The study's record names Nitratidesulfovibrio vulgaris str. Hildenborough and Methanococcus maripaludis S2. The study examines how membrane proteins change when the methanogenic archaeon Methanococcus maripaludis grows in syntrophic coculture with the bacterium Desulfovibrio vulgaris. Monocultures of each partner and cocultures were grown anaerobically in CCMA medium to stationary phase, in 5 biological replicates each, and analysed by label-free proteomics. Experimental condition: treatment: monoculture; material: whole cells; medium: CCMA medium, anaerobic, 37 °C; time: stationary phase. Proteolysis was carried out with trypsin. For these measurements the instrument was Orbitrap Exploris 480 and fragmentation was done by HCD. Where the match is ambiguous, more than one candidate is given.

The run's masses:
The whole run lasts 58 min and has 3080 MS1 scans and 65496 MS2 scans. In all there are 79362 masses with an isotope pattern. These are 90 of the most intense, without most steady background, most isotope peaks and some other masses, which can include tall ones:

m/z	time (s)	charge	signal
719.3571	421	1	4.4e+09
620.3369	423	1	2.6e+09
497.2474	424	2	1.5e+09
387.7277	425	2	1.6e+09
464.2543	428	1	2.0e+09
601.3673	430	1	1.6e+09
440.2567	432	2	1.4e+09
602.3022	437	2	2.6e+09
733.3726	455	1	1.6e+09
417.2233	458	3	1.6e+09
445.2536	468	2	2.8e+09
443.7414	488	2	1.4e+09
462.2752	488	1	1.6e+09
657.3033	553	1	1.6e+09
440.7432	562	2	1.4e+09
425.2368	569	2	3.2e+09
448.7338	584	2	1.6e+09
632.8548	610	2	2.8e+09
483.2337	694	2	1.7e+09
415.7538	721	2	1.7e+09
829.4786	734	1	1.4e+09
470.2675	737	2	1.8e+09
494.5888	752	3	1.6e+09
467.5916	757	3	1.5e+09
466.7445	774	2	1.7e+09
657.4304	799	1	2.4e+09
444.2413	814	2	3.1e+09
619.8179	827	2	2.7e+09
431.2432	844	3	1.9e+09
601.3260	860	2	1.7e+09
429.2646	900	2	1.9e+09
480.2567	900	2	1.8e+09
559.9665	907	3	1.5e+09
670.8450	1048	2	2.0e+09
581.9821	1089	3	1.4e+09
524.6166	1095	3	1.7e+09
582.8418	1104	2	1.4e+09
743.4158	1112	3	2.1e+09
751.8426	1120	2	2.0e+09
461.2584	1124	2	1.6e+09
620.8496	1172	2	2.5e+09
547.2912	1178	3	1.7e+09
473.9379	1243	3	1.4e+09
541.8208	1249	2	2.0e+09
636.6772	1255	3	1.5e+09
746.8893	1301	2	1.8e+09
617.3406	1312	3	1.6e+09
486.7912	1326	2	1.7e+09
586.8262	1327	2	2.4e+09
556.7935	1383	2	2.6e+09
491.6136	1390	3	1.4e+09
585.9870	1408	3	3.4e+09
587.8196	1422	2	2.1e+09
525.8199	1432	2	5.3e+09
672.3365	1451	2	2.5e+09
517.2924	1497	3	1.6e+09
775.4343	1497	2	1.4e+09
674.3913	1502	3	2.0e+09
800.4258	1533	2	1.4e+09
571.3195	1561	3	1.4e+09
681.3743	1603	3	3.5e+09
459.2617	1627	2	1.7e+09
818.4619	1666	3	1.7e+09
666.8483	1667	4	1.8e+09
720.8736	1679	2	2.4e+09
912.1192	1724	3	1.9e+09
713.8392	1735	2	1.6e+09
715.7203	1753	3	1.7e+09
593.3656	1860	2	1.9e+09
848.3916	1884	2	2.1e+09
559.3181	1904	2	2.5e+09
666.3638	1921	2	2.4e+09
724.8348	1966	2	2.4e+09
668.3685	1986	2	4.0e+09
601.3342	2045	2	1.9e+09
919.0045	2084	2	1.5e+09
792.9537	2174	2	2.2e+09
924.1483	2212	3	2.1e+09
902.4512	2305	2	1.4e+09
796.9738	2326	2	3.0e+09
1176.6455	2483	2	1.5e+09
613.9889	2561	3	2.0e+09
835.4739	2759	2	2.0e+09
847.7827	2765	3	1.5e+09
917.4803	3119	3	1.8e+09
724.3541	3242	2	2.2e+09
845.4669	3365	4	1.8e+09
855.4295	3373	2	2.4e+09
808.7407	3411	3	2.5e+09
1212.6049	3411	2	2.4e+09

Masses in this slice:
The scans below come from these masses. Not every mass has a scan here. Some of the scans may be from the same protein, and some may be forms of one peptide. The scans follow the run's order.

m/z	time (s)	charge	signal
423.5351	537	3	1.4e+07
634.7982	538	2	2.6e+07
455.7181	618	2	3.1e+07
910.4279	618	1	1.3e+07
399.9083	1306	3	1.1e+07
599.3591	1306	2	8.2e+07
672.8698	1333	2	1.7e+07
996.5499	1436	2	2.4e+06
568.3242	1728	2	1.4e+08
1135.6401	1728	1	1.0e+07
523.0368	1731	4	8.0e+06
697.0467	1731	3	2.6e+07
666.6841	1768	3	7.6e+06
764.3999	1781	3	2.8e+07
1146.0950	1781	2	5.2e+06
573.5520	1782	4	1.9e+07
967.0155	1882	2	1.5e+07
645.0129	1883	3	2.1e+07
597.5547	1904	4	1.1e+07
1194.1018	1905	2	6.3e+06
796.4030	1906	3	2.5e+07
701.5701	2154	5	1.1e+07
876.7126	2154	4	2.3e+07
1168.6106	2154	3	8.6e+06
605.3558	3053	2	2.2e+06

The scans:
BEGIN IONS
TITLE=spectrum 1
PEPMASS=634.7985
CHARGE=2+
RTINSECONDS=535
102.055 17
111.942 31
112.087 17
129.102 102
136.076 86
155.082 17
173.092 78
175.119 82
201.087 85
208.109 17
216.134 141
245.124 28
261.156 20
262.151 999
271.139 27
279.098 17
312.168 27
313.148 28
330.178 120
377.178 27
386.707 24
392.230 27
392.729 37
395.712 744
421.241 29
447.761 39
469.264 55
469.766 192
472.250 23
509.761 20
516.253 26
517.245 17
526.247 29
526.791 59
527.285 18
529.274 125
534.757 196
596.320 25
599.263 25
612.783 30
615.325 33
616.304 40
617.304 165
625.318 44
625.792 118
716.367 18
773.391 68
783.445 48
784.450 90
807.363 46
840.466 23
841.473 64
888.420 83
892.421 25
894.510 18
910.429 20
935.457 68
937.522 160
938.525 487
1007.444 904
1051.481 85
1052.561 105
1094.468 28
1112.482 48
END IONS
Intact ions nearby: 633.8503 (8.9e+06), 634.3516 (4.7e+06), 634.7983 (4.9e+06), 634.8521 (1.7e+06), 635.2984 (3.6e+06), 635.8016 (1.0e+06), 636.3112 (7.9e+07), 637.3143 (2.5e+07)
Fragment assignments: 175.119 (y1 +R); 262.151 (y2 +S); 377.178 (y3 +D); 395.712 (y7²⁺); 534.757 (y9²⁺ +YD); 201.087 (b2 +AE); 892.421 (b8); 1007.444 (b9 +D); 1094.468 (b10 +S); 245.124 (y2-NH3); 516.253 (y4-NH3); 615.325 (y5-NH3); 716.367 (y6-NH3); 773.391 (y7-NH3); 386.707 (y7-H2O²⁺); 888.420 (y8-NH3); 1051.481 (y9-NH3); 526.247 (y9-NH3²⁺); 173.092 (a2); 625.792 (p-H2O²⁺); 279.098 (internal YD); 472.250 (internal TVRD); 102.055 (imm E); 112.087 (imm R-NH3); 136.076 (imm Y)
Top hit: AEYDGTVRDSR, near certain, 99%
Probably mixed in: SKNPGPGAQAAIR/2 at m/z 633.85, with 216.134 (b2); 330.178 (b3); 783.445 (y8); 840.466 (y9); 937.522 (y10)

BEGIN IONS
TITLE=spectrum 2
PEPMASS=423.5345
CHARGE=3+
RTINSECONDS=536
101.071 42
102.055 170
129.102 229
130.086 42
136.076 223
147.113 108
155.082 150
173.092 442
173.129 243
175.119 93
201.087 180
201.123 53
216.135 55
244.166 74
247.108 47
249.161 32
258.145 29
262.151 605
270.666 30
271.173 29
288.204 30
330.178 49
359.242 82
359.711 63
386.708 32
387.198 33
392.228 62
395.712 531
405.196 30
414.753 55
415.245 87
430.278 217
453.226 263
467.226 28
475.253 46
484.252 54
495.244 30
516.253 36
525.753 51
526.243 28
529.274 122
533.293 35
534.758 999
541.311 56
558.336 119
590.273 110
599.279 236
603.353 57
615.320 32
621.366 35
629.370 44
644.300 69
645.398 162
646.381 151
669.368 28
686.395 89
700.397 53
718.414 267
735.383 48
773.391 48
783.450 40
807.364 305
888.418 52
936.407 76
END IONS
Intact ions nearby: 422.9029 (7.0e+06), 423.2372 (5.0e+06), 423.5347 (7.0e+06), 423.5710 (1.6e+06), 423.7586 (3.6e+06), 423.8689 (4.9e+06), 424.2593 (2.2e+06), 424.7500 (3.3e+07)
Same neutral mass as scan 1, at another charge and at about the same time. Recurring here: scan 1's b2, y1, y2, y7²⁺ and y9²⁺.
Fragment assignments: 175.119 (y1 +R); 262.151 (y2 +S); 395.712 (y7²⁺); 453.226 (y8²⁺ +D); 534.758 (y9²⁺ +Y); 599.279 (y10²⁺ +E); 201.087 (b2 +AE); 516.253 (y4-NH3); 615.320 (y5-NH3); 773.391 (y7-NH3); 386.708 (y7-H2O²⁺); 387.198 (y7-NH3²⁺); 888.418 (y8-NH3); 525.753 (y9-H2O²⁺); 526.243 (y9-NH3²⁺); 590.273 (y10-H2O²⁺); 173.092 (a2); 173.129 (internal TV-CO); 201.123 (internal TV); 258.145 (internal GTV); 102.055 (imm E); 136.076 (imm Y)
Top hit: AEYDGTVRDSR, near certain, 99%
Probably mixed in: SKNPGPGAQAAIR/3 at m/z 422.90, with 216.135 (b2); 288.204 (y2); 330.178 (b3); 359.242 (y3); 430.278 (y4); 484.252 (b5); 558.336 (y5); 629.370 (y6); 686.395 (y7); 783.450 (y8)

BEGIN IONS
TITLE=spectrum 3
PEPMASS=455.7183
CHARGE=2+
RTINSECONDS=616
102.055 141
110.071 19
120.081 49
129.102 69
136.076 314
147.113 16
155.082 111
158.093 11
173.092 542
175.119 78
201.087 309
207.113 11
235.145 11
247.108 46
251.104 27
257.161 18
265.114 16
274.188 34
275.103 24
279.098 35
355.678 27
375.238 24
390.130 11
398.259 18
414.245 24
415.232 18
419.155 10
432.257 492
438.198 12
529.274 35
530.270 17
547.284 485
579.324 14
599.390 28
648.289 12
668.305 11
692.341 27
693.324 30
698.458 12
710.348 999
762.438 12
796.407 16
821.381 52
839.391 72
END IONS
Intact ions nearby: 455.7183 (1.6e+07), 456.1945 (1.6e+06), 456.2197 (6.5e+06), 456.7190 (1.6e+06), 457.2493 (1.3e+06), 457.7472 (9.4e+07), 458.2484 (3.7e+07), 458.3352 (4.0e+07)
Compared with scan 2, the neutral mass is about 358.16 Da lighter. Recurring here: scan 2's b2 and y1. Moved by the same mass, divided by the ion's charge: that scan's y9²⁺ to 355.678 (y6²⁺ here).
Fragment assignments: 175.119 (y1 +R); 274.188 (y2 +V); 375.238 (y3 +T); 432.257 (y4 +G); 547.284 (y5 +D); 710.348 (y6 +Y); 355.678 (y6²⁺); 839.391 (y7 +E); 201.087 (b2 +AE); 158.093 (y1-NH3); 257.161 (y2-NH3); 414.245 (y4-H2O); 415.232 (y4-NH3); 529.274 (y5-H2O); 692.341 (y6-H2O); 693.324 (y6-NH3); 821.381 (y7-H2O); 173.092 (a2); 251.104 (internal YD-CO); 279.098 (internal YD); 102.055 (imm E); 136.076 (imm Y)
Top hit: AEYDGTVR, near certain, 99%

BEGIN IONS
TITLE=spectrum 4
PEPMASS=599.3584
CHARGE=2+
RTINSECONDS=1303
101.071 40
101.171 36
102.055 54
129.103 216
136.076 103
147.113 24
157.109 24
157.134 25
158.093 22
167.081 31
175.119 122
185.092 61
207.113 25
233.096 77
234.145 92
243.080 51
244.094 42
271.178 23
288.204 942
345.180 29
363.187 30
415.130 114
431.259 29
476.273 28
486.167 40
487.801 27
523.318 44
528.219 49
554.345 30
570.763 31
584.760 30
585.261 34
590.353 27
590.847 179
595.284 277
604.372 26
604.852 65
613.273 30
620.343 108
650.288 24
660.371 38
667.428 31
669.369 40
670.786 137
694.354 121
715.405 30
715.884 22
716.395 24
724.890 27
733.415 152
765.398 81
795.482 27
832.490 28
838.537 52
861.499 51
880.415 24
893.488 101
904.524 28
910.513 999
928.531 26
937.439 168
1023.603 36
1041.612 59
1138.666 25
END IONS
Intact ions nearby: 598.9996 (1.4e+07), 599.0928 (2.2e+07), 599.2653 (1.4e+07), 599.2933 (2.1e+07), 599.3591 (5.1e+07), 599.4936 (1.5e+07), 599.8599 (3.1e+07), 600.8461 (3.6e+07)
Fragment assignments: 175.119 (y1 +R); 288.204 (y2 +I); 715.405 (y6); 928.531 (y8 +VN); 1041.612 (y9 +L); 554.345 (b5); 667.428 (b6 +L); 795.482 (b7 +Q); 910.513 (b8 +D); 1023.603 (b9 +I); 157.109 (y1-H2O); 158.093 (y1-NH3); 271.178 (y2-NH3); 893.488 (b8-NH3); 590.353 (p-H2O²⁺); 590.847 (p-NH3²⁺); 244.094 (internal QD); 101.071 (imm Q)
Top hit: RLVNALQDIR, near certain, 99%

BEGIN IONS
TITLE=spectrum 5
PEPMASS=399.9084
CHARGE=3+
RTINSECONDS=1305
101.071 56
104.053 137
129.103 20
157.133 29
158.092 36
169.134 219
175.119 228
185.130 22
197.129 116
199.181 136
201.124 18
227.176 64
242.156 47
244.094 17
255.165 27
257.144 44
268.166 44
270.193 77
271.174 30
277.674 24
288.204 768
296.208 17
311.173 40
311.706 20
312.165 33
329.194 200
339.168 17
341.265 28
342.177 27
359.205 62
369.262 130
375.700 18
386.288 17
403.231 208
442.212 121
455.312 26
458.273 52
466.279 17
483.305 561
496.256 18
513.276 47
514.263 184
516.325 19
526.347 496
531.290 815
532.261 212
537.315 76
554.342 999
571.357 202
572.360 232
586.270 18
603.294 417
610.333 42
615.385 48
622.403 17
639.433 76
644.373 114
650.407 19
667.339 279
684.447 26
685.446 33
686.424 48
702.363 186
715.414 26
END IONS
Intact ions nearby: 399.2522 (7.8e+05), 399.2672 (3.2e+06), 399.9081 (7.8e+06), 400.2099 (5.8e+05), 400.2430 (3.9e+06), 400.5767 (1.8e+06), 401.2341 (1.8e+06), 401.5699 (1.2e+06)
The same neutral mass as scan 4, at another charge and at about the same time. Shared peaks include that scan's b5, y1, y2 and y6.
Fragment assignments: 175.119 (y1 +R); 288.204 (y2 +I); 403.231 (y3 +D); 531.290 (y4 +Q); 644.373 (y5 +L); 715.414 (y6 +A); 270.193 (b2 +RL); 369.262 (b3 +V); 483.305 (b4 +N); 242.156 (b4²⁺); 554.342 (b5 +A); 277.674 (b5²⁺); 158.092 (y1-NH3); 271.174 (y2-NH3); 513.276 (y4-H2O); 514.263 (y4-NH3); 257.144 (y4-H2O²⁺); 466.279 (b4-NH3); 537.315 (b5-NH3); 341.265 (a3); 455.312 (a4); 526.347 (a5); 157.133 (internal AL-CO); 185.130 (internal AL); 244.094 (internal QD); 101.071 (imm Q)
Top hit: RLVNALQDIR, near certain, 99%

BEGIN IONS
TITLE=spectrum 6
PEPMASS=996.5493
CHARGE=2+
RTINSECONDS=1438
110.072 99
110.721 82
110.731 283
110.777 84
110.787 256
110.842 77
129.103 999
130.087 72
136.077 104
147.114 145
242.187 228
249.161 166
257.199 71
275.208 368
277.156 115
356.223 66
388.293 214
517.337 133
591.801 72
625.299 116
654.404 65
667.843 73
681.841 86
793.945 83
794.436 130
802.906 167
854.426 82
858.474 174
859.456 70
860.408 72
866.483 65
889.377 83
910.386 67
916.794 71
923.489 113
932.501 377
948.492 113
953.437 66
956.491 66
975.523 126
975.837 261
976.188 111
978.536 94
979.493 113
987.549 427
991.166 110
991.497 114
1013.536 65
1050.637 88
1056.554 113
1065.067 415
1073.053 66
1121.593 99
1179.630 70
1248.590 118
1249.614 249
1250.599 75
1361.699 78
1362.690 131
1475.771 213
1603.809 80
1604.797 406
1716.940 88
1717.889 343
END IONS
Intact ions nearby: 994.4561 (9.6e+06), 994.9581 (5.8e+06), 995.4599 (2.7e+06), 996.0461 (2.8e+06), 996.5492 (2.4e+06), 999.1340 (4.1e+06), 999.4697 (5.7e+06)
Fragment assignments: none made
Top hit: unassigned

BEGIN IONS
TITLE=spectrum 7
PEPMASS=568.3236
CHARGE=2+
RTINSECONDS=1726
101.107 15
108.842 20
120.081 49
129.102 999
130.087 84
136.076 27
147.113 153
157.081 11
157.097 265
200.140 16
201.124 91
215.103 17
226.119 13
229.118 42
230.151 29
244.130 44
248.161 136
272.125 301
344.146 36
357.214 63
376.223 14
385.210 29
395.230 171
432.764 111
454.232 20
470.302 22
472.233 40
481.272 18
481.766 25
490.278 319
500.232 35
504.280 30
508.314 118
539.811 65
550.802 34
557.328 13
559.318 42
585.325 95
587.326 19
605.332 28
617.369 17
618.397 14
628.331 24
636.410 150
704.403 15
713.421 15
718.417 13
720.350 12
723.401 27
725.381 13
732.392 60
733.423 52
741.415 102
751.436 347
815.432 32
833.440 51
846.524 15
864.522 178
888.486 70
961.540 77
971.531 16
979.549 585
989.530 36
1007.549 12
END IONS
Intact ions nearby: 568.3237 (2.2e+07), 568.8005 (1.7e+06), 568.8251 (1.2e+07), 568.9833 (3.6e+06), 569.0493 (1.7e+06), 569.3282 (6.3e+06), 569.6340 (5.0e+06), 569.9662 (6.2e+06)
Fragment assignments: 147.113 (y1 +K); 248.161 (y2 +T); 395.230 (y3 +F); 508.314 (y4 +I); 636.410 (y5 +K); 751.436 (y6 +D); 376.223 (y6²⁺); 864.522 (y7 +L); 432.764 (y7²⁺); 979.549 (y8 +D); 490.278 (y8²⁺); 539.811 (y9²⁺ +V); 157.097 (b2 +GV); 272.125 (b3 +D); 385.210 (b4 +L); 500.232 (b5 +D); 628.331 (b6 +K); 741.415 (b7 +I); 888.486 (b8 +F); 989.530 (b9 +T); 130.087 (y1-NH3); 230.151 (y2-H2O); 618.397 (y5-H2O); 733.423 (y6-H2O); 961.540 (y8-H2O); 481.272 (y8-H2O²⁺); 481.766 (y8-NH3²⁺); 723.401 (b7-H2O); 129.102 (a2); 244.130 (a3); 357.214 (a4); 713.421 (a7); 559.318 (p-H2O²⁺); 201.124 (internal DL-CO); 215.103 (internal VD); 229.118 (internal DL); 344.146 (internal DLD); 470.302 (internal LDKI); 504.280 (internal DKIF); 101.107 (imm K); 120.081 (imm F)
Top hit: GVDLDKIFTK, near certain, 99%

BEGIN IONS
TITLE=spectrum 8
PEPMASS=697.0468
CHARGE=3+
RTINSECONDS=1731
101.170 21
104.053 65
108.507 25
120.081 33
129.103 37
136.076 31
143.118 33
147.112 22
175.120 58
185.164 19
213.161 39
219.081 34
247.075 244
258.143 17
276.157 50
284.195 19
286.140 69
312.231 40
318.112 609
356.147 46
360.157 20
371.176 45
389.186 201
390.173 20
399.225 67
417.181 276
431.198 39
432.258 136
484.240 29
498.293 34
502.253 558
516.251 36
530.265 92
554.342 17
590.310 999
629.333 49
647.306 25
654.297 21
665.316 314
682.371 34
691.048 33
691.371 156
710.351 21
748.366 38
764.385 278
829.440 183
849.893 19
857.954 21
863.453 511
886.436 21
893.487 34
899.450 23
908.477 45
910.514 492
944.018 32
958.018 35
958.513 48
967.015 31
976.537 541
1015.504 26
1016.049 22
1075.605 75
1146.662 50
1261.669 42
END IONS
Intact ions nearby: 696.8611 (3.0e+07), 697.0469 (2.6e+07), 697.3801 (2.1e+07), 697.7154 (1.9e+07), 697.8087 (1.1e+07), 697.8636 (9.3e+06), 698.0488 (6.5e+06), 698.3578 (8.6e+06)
Compared with scan 4, the neutral mass is about 891.42 Da heavier. The peaks in common include scan 4's b5, b8 and y1.
Fragment assignments: 175.120 (y1 +R); 432.258 (y4 +GTV); 710.351 (y6 +YD); 590.310 (y10²⁺); 967.015 (y17²⁺); 554.342 (b5); 910.514 (b8 +LQD); 829.440 (b14²⁺); 857.954 (b15²⁺ +G); 908.477 (b16²⁺ +T); 958.018 (b17²⁺ +V); 530.265 (y5-NH3); 893.487 (b8-NH3); 691.048 (p-H2O³⁺); 691.371 (p-NH3³⁺); 258.143 (internal GTV); 136.076 (imm Y); 958.513 (b17²⁺ 13C)
Top hit: RLVNALQDIRAEYDGTVR, very likely, 90%
Probably mixed in: MDAVIVVYPEEK/2 at m/z 696.86, with 247.075 (b2); 276.157 (y2); 318.112 (b3); 417.181 (b4); 502.253 (y4); 629.333 (b6); 665.316 (y5); 764.385 (y6); 863.453 (y7); 976.537 (y8); 1075.605 (y9); 1261.669 (y11)

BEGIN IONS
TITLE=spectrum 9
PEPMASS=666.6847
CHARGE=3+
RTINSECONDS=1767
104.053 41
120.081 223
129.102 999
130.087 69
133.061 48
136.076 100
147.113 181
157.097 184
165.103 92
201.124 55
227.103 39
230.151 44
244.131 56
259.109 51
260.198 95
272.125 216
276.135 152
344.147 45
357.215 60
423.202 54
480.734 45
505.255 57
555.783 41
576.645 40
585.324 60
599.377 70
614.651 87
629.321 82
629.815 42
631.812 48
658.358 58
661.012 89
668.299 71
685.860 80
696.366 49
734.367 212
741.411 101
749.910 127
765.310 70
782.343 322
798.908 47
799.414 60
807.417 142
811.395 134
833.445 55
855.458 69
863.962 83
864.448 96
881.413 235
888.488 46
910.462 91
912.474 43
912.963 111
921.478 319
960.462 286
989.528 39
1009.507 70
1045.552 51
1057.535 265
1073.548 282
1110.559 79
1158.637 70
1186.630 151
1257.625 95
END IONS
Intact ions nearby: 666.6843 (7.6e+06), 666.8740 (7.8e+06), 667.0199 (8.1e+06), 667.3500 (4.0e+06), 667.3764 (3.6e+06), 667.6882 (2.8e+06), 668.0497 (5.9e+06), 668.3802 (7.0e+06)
Against scan 7, this peptide measures about 862.40 Da heavier. The peaks in common include scan 7's b2, b3, b7, b8 and b9. Moved by the same mass, divided by the ion's charge: scan 7's y1 to 1009.507 (y8 here), y2 to 1110.559 (y9 here), y3 to 1257.625 (y10 here), y6²⁺ to 807.417 (y13²⁺ here), y7²⁺ to 863.962 (y14²⁺ here).
Fragment assignments: 133.061 (y1 +N); 668.299 (y5); 782.343 (y6 +N); 881.413 (y7 +V); 1009.507 (y8 +K); 505.255 (y8²⁺); 1110.559 (y9 +T); 555.783 (y9²⁺); 1257.625 (y10 +F); 629.321 (y10²⁺); 685.860 (y11²⁺ +I); 749.910 (y12²⁺ +K); 807.417 (y13²⁺ +D); 863.962 (y14²⁺ +L); 921.478 (y15²⁺ +D); 614.651 (y15³⁺); 157.097 (b2 +GV); 272.125 (b3 +D); 741.411 (b7); 888.488 (b8 +F); 989.528 (b9 +T); 765.310 (y6-NH3); 798.908 (y13-NH3²⁺); 855.458 (y14-NH3²⁺); 912.474 (y15-H2O²⁺); 912.963 (y15-NH3²⁺); 129.102 (a2); 244.131 (a3); 661.012 (p-NH3³⁺); 230.151 (internal TK); 344.147 (internal DLD); 357.215 (internal LDK); 120.081 (imm F); 136.076 (imm Y); 799.414 (y13-NH3²⁺ 13C)
Top hit: GVDLDKIFTKVNSRYEN, near certain, 99%
Probably mixed in: RFGLMEPELIK/2 at m/z 666.87, with 147.113 (y1); 260.198 (y2); 599.377 (y5); 734.367 (b6); 960.462 (b8); 1073.548 (b9); 1186.630 (b10)

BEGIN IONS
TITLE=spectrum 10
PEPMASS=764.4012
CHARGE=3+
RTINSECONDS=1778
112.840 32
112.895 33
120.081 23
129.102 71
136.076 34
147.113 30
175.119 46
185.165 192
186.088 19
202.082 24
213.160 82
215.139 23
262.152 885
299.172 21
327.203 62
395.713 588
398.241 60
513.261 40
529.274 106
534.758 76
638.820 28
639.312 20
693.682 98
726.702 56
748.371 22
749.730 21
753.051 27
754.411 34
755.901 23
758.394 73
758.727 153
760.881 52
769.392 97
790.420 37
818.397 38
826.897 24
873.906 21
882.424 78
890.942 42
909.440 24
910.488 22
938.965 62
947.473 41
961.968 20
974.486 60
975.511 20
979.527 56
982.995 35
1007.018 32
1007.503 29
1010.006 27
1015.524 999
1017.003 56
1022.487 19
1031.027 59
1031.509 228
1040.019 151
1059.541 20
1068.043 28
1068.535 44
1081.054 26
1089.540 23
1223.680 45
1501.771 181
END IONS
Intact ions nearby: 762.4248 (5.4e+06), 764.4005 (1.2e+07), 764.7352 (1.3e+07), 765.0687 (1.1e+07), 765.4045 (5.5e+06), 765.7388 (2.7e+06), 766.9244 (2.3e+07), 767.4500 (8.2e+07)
Against scan 1, the neutral mass is about 1022.60 Da heavier. Recurring here: that scan's y1, y2, y7²⁺ and y9²⁺. Moved by the same mass: scan 1's b2 to 1223.680 (b11 here).
Fragment assignments: 175.119 (y1 +R); 262.152 (y2 +S); 790.420 (y7); 395.713 (y7²⁺); 534.758 (y9²⁺ +YD); 769.392 (y13²⁺); 826.897 (y14²⁺ +D); 890.942 (y15²⁺ +Q); 947.473 (y16²⁺ +L); 982.995 (y17²⁺ +A); 1040.019 (y18²⁺ +N); 693.682 (y18³⁺); 1089.540 (y19²⁺ +V); 726.702 (y19³⁺); 213.160 (b2 +LV); 327.203 (b3 +N); 398.241 (b4 +A); 754.411 (b7 +LQD); 1223.680 (b11); 1501.771 (b13 +YD); 1015.524 (b18²⁺); 760.881 (y13-NH3²⁺); 818.397 (y14-NH3²⁺); 882.424 (y15-NH3²⁺); 938.965 (y16-NH3²⁺); 974.486 (y17-NH3²⁺); 1031.509 (y18-NH3²⁺); 1007.018 (b18-NH3²⁺); 185.165 (a2); 758.394 (p-H2O³⁺); 758.727 (p-NH3³⁺); 186.088 (internal NA); 299.172 (internal NAL); 136.076 (imm Y)
Top hit: LVNALQDIRAEYDGTVRDSR, near certain, 99%

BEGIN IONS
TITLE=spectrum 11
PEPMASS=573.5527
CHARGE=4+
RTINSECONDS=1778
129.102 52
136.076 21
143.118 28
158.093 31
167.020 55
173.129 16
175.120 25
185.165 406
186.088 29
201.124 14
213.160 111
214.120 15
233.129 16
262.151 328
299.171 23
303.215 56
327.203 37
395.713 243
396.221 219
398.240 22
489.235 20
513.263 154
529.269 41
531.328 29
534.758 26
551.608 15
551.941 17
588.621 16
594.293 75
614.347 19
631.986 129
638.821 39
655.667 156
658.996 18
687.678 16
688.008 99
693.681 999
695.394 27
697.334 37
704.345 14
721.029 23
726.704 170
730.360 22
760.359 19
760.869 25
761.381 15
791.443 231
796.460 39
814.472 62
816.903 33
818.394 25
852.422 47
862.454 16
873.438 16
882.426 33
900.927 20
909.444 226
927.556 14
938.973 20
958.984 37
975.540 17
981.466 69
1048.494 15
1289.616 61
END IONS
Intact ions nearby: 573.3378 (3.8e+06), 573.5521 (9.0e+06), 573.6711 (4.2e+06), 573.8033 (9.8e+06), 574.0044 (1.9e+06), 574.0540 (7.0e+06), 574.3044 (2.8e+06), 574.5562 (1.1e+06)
Same neutral mass as scan 10, in a different charge state and at about the same time. The peaks in common include scan 10's b3, b4, y1, y2, y7²⁺, y9²⁺, y18³⁺ and y19³⁺.
Fragment assignments: 175.120 (y1 +R); 262.151 (y2 +S); 395.713 (y7²⁺); 534.758 (y9²⁺ +YD); 513.263 (y13³⁺); 551.608 (y14³⁺ +D); 594.293 (y15³⁺ +Q); 631.986 (y16³⁺ +L); 655.667 (y17³⁺ +A); 693.681 (y18³⁺ +N); 726.704 (y19³⁺ +V); 213.160 (b2 +LV); 327.203 (b3 +N); 398.240 (b4 +A); 158.093 (y1-NH3); 818.394 (y14-NH3²⁺); 882.426 (y15-NH3²⁺); 185.165 (a2); 173.129 (internal TV-CO); 186.088 (internal NA); 201.124 (internal TV); 214.120 (internal VN); 299.171 (internal NAL); 136.076 (imm Y); 551.941 (y14³⁺ 13C)
Top hit: LVNALQDIRAEYDGTVRDSR, near certain, 99%

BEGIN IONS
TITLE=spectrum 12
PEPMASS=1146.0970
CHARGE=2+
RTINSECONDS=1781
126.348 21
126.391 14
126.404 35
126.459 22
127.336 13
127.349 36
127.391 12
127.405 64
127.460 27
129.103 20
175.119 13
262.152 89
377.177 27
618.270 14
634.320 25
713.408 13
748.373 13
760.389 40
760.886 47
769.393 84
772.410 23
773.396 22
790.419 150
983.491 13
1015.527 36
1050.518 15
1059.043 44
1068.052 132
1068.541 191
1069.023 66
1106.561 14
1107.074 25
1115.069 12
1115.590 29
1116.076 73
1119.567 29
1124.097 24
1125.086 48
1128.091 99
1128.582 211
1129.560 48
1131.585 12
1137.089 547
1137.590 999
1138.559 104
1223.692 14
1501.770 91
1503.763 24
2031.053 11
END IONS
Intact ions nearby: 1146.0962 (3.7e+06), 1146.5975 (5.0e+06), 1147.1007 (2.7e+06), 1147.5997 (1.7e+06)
Same neutral mass as scan 10, in a different charge state and at about the same time. Shared peaks include that scan's b11, b13, b18²⁺, y1, y2, y7 and y13²⁺.
Fragment assignments: 175.119 (y1 +R); 262.152 (y2 +S); 377.177 (y3 +D); 790.419 (y7); 769.393 (y13²⁺); 1223.692 (b11); 1501.770 (b13 +YD); 1015.527 (b18²⁺); 1059.043 (b19²⁺ +S); 772.410 (y7-H2O); 773.396 (y7-NH3); 760.389 (y13-H2O²⁺); 760.886 (y13-NH3²⁺); 1050.518 (b19-NH3²⁺); 1137.089 (p-H2O²⁺); 1137.590 (p-NH3²⁺)
Top hit: LVNALQDIRAEYDGTVRDSR, very likely, 90%

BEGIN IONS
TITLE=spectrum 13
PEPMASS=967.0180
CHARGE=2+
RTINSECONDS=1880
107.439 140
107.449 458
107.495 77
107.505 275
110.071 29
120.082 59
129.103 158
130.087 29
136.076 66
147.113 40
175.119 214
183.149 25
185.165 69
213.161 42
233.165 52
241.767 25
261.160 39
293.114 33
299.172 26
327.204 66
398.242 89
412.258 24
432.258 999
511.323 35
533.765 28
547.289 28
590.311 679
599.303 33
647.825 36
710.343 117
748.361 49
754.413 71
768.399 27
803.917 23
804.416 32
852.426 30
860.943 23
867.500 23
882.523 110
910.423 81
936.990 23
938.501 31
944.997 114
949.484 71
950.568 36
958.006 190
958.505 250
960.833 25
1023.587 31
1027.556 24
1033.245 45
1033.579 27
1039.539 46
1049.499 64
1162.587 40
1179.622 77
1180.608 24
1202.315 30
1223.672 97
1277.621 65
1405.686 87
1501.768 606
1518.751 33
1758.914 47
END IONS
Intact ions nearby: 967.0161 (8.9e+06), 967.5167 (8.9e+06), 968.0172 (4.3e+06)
Compared with scan 8, the neutral mass is about 156.10 Da lighter. The peaks in common include that scan's y1, y4, y6 and y10²⁺. Moved by the same mass: scan 8's b5 to 398.242 (b4 here), b8 to 754.413 (b7 here).
Fragment assignments: 175.119 (y1 +R); 432.258 (y4 +GTV); 547.289 (y5 +D); 710.343 (y6 +Y); 910.423 (y8 +AE); 533.765 (y9²⁺ +R); 1179.622 (y10 +I); 590.311 (y10²⁺); 647.825 (y11²⁺ +D); 768.399 (y13²⁺ +LQ); 803.917 (y14²⁺ +A); 860.943 (y15²⁺ +N); 213.161 (b2 +LV); 327.204 (b3 +N); 398.242 (b4 +A); 511.323 (b5 +L); 754.413 (b7 +QD); 867.500 (b8 +I); 1023.587 (b9 +R); 1223.672 (b11 +AE); 1501.768 (b13 +YD); 1758.914 (b16 +GTV); 1049.499 (y9-NH3); 1162.587 (y10-NH3); 1277.621 (y11-NH3); 1405.686 (y12-NH3); 1518.751 (y13-NH3); 852.426 (y15-NH3²⁺); 185.165 (a2); 958.006 (p-H2O²⁺); 958.505 (p-NH3²⁺); 293.114 (internal EY); 299.172 (internal NAL); 136.076 (imm Y); 804.416 (y14²⁺ 13C)
Top hit: LVNALQDIRAEYDGTVR, near certain, 99%

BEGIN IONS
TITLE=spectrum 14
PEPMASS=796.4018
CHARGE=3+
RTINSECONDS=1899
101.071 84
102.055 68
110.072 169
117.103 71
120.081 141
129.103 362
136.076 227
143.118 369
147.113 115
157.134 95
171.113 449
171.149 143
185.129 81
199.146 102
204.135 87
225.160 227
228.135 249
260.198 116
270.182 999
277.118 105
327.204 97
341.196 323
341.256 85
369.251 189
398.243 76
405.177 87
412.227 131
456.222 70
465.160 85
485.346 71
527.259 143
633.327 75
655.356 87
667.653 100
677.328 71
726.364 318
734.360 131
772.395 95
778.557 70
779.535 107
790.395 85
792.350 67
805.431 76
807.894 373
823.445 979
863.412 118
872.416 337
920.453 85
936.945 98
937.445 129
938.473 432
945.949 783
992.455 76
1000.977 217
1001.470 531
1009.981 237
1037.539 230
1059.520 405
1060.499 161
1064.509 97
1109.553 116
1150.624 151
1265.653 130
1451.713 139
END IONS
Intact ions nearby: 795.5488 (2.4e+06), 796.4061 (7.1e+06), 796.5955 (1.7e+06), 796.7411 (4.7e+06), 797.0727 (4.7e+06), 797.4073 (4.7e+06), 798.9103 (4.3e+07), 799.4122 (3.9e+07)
Fragment assignments: 147.113 (y1 +K); 204.135 (y2 +G); 341.196 (y3 +H); 456.222 (y4 +D); 527.259 (y5 +A); 655.356 (y6 +K); 823.445 (y8 +PA); 412.227 (y8²⁺); 938.473 (y9 +D); 1037.539 (y10 +V); 1150.624 (y11 +L); 1265.653 (y12 +D); 633.327 (y12²⁺); 1451.713 (y14 +GE); 726.364 (y14²⁺); 807.894 (y15²⁺ +Y); 872.416 (y16²⁺ +E); 945.949 (y17²⁺ +F); 1009.981 (y18²⁺ +Q); 1059.520 (y19²⁺ +V); 171.113 (b2 +GL); 270.182 (b3 +V); 369.251 (b4 +V); 129.103 (y1-H2O); 805.431 (y8-H2O); 863.412 (y16-H2O²⁺); 936.945 (y17-H2O²⁺); 937.445 (y17-NH3²⁺); 1000.977 (y18-H2O²⁺); 1001.470 (y18-NH3²⁺); 143.118 (a2); 341.256 (a4); 790.395 (p-H2O³⁺); 171.149 (internal VV-CO); 199.146 (internal VV); 228.135 (internal VQ); 277.118 (internal FE); 327.204 (internal VVQ); 405.177 (internal QFE); 465.160 (internal YGED); 101.071 (imm Q); 102.055 (imm E); 110.072 (imm H); 120.081 (imm F); 136.076 (imm Y)
Top hit: GLVVQFEYGEDLVDPAKADHGK, near certain, 99%

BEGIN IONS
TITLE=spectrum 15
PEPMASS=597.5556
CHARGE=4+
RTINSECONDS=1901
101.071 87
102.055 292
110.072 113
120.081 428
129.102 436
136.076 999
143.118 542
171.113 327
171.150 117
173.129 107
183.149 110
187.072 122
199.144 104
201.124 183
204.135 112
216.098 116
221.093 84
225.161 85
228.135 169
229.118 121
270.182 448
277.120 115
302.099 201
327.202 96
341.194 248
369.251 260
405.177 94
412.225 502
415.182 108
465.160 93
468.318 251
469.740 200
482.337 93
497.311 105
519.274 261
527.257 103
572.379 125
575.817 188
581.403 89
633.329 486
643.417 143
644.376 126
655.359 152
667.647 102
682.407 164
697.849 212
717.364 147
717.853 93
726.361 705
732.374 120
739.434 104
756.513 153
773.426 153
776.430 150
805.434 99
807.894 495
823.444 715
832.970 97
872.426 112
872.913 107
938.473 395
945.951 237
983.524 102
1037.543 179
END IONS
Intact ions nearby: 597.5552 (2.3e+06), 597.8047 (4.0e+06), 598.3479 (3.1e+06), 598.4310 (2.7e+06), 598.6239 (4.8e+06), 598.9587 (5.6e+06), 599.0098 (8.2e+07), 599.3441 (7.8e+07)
Same neutral mass as scan 14, at another charge and at about the same time. The peaks in common include that scan's y8, y8²⁺, y9, y10, y12²⁺, y14²⁺, y15²⁺ and y17²⁺.
Fragment assignments: 204.135 (y2 +GK); 341.194 (y3 +H); 527.257 (y5 +AD); 655.359 (y6 +K); 823.444 (y8 +PA); 412.225 (y8²⁺); 938.473 (y9 +D); 469.740 (y9²⁺); 1037.543 (y10 +V); 519.274 (y10²⁺); 575.817 (y11²⁺ +L); 633.329 (y12²⁺ +D); 697.849 (y13²⁺ +E); 726.361 (y14²⁺ +G); 807.894 (y15²⁺ +Y); 945.951 (y17²⁺ +FE); 171.113 (b2 +GL); 270.182 (b3 +V); 369.251 (b4 +V); 497.311 (b5 +Q); 644.376 (b6 +F); 773.426 (b7 +E); 129.102 (y1-H2O); 805.434 (y8-H2O); 717.853 (y14-NH3²⁺); 143.118 (a2); 171.150 (internal VV-CO); 187.072 (internal GE); 199.144 (internal VV); 201.124 (internal DL-CO); 221.093 (internal YG); 228.135 (internal VQ); 229.118 (internal DL); 277.120 (internal FE); 302.099 (internal GED); 327.202 (internal VVQ); 405.177 (internal QFE); 415.182 (internal GEDL); 465.160 (internal YGED); 101.071 (imm Q); 102.055 (imm E); 110.072 (imm H); 120.081 (imm F); 136.076 (imm Y)
Top hit: GLVVQFEYGEDLVDPAKADHGK, near certain, 99%

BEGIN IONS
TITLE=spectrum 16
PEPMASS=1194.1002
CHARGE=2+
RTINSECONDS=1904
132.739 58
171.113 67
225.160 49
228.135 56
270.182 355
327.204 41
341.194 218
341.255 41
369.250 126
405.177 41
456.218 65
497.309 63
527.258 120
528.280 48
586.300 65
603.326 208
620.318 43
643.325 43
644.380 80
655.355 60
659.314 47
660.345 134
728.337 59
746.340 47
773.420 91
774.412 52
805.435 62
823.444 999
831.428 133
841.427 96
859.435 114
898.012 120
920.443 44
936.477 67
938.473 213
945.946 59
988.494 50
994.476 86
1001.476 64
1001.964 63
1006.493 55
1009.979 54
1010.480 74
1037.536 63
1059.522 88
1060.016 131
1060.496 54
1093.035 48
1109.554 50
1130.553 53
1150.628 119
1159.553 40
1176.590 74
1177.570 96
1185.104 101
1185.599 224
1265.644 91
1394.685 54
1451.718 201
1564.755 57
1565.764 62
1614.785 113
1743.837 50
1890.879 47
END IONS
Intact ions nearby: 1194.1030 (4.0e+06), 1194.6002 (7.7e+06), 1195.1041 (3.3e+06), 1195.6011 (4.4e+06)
The same neutral mass as scan 14, in a different charge state and at about the same time. The peaks in common include scan 14's y9, y10, y11, y12, y14, y17²⁺, y18²⁺ and y19²⁺.
Fragment assignments: 341.194 (y3 +HGK); 456.218 (y4 +D); 527.258 (y5 +A); 655.355 (y6 +K); 823.444 (y8 +PA); 938.473 (y9 +D); 1037.536 (y10 +V); 1150.628 (y11 +L); 1265.644 (y12 +D); 1394.685 (y13 +E); 1451.718 (y14 +G); 1614.785 (y15 +Y); 1743.837 (y16 +E); 1890.879 (y17 +F); 945.946 (y17²⁺); 1009.979 (y18²⁺ +Q); 1059.522 (y19²⁺ +V); 171.113 (b2 +GL); 270.182 (b3 +V); 369.250 (b4 +V); 497.309 (b5 +Q); 644.380 (b6 +F); 773.420 (b7 +E); 936.477 (b8 +Y); 1564.755 (b14); 805.435 (y8-H2O); 1001.476 (y18-NH3²⁺); 341.255 (a4); 1185.104 (p-H2O²⁺); 1185.599 (p-NH3²⁺); 228.135 (internal VQ); 327.204 (internal VVQ); 405.177 (internal QFE); 620.318 (internal PAKADH); 1010.480 (y18²⁺ 13C); 1060.016 (y19²⁺ 13C); 1565.764 (b14 13C)
Top hit: GLVVQFEYGEDLVDPAKADHGK, near certain, 99%

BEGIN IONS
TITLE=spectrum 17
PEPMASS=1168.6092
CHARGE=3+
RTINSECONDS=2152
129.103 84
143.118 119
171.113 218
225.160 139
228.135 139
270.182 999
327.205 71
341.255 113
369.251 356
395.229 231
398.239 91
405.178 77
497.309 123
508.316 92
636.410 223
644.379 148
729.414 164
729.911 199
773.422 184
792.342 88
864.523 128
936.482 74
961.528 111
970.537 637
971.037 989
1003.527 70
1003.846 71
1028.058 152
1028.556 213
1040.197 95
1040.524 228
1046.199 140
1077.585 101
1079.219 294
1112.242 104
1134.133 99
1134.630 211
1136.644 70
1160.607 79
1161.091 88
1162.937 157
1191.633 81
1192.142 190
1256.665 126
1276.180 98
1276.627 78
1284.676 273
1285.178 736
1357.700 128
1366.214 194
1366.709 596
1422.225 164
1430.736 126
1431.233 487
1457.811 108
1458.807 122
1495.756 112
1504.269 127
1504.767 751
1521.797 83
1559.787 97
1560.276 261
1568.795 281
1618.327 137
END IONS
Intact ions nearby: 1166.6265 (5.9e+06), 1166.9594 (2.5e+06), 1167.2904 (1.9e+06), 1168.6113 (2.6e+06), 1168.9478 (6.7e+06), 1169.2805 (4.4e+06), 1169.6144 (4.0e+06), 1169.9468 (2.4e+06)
Against scan 15, the neutral mass is about 1116.61 Da heavier. The peaks in common include scan 15's b2, b3, b4, b5, b6 and b7. Shifted by that mass, divided by the ion's charge: scan 15's y3 to 1457.811 (y13 here), y8²⁺ to 970.537 (y18²⁺ here), y9²⁺ to 1028.058 (y19²⁺ here), y10²⁺ to 1077.585 (y20²⁺ here), y11²⁺ to 1134.133 (y21²⁺ here).
Fragment assignments: 395.229 (y3 +FTK); 508.316 (y4 +I); 636.410 (y5 +K); 864.523 (y7 +LD); 1457.811 (y13); 729.414 (y13²⁺); 970.537 (y18²⁺); 1028.058 (y19²⁺ +D); 1077.585 (y20²⁺ +V); 1134.133 (y21²⁺ +L); 1191.633 (y22²⁺ +D); 1284.676 (y24²⁺ +GE); 1366.214 (y25²⁺ +Y); 1430.736 (y26²⁺ +E); 1504.269 (y27²⁺ +F); 171.113 (b2 +GL); 270.182 (b3 +V); 369.251 (b4 +V); 497.309 (b5 +Q); 644.379 (b6 +F); 773.422 (b7 +E); 936.482 (b8 +Y); 129.103 (y1-H2O); 961.528 (y8-H2O); 1357.700 (y25-NH3²⁺); 1422.225 (y26-NH3²⁺); 1495.756 (y27-NH3²⁺); 1559.787 (y28-NH3²⁺); 143.118 (a2); 341.255 (a4); 1162.937 (p-NH3³⁺); 228.135 (internal VQ); 327.205 (internal VVQ); 405.178 (internal QFE); 729.911 (y13²⁺ 13C); 971.037 (y18²⁺ 13C); 1028.556 (y19²⁺ 13C); 1134.630 (y21²⁺ 13C); 1192.142 (y22²⁺ 13C); 1285.178 (y24²⁺ 13C); 1366.709 (y25²⁺ 13C); 1458.807 (y13 13C); 1560.276 (y28-NH3²⁺ 13C)
Top hit: GLVVQFEYGEDLVDPAKADHGKGVDLDKIFTK, near certain, 99%

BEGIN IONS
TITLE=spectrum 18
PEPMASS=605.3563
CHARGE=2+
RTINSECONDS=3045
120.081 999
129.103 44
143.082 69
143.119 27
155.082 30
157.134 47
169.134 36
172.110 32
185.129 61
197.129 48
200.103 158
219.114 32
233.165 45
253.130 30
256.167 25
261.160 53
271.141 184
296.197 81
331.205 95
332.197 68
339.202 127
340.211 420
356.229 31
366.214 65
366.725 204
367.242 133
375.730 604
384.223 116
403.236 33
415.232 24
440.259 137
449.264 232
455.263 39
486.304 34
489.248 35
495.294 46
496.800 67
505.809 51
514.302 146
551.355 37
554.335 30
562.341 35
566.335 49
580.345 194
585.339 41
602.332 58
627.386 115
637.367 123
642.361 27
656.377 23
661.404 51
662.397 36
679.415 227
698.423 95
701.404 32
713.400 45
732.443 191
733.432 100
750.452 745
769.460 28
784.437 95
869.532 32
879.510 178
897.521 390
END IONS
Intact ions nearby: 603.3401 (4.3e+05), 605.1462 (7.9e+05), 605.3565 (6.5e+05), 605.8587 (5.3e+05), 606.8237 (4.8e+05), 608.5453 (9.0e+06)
Fragment assignments: none made
Top hit: none found

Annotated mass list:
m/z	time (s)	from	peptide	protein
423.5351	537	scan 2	AEYDGTVRDSR	rpoA1
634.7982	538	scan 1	AEYDGTVRDSR	rpoA1
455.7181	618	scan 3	AEYDGTVR	rpoA1
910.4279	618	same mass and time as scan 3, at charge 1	AEYDGTVR	rpoA1
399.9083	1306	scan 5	RLVNALQDIR	rpoA1
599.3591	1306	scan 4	RLVNALQDIR	rpoA1
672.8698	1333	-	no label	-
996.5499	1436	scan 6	no label	-
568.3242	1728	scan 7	GVDLDKIFTK	rpoA1
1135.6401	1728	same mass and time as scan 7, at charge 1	GVDLDKIFTK	rpoA1
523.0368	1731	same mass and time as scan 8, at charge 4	RLVNALQDIRAEYDGTVR	rpoA1
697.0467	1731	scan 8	RLVNALQDIRAEYDGTVR	rpoA1
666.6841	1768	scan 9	GVDLDKIFTKVNSRYEN	rpoA1
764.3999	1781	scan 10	LVNALQDIRAEYDGTVRDSR	rpoA1
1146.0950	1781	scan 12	LVNALQDIRAEYDGTVRDSR	rpoA1
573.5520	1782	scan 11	LVNALQDIRAEYDGTVRDSR	rpoA1
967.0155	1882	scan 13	LVNALQDIRAEYDGTVR	rpoA1
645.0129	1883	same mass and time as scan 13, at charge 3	LVNALQDIRAEYDGTVR	rpoA1
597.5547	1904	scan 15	GLVVQFEYGEDLVDPAKADHGK	rpoA1
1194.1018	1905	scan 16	GLVVQFEYGEDLVDPAKADHGK	rpoA1
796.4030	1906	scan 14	GLVVQFEYGEDLVDPAKADHGK	rpoA1
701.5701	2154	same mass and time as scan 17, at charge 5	GLVVQFEYGEDLVDPAKADHGKGVDLDKIFTK	rpoA1
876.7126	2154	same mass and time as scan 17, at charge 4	GLVVQFEYGEDLVDPAKADHGKGVDLDKIFTK	rpoA1
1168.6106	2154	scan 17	GLVVQFEYGEDLVDPAKADHGKGVDLDKIFTK	rpoA1
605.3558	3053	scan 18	no label	-

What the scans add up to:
- Scans 1, 2, 3, 4, 5, 7, 8, 9, 10, 11, 12, 13, 14, 15, 16 and 17: 10 peptides of DNA-directed RNA polymerase subunit Rpo1N (rpoA1, Q6LXI8). These scans cover residues 830-889 of its 889 residues.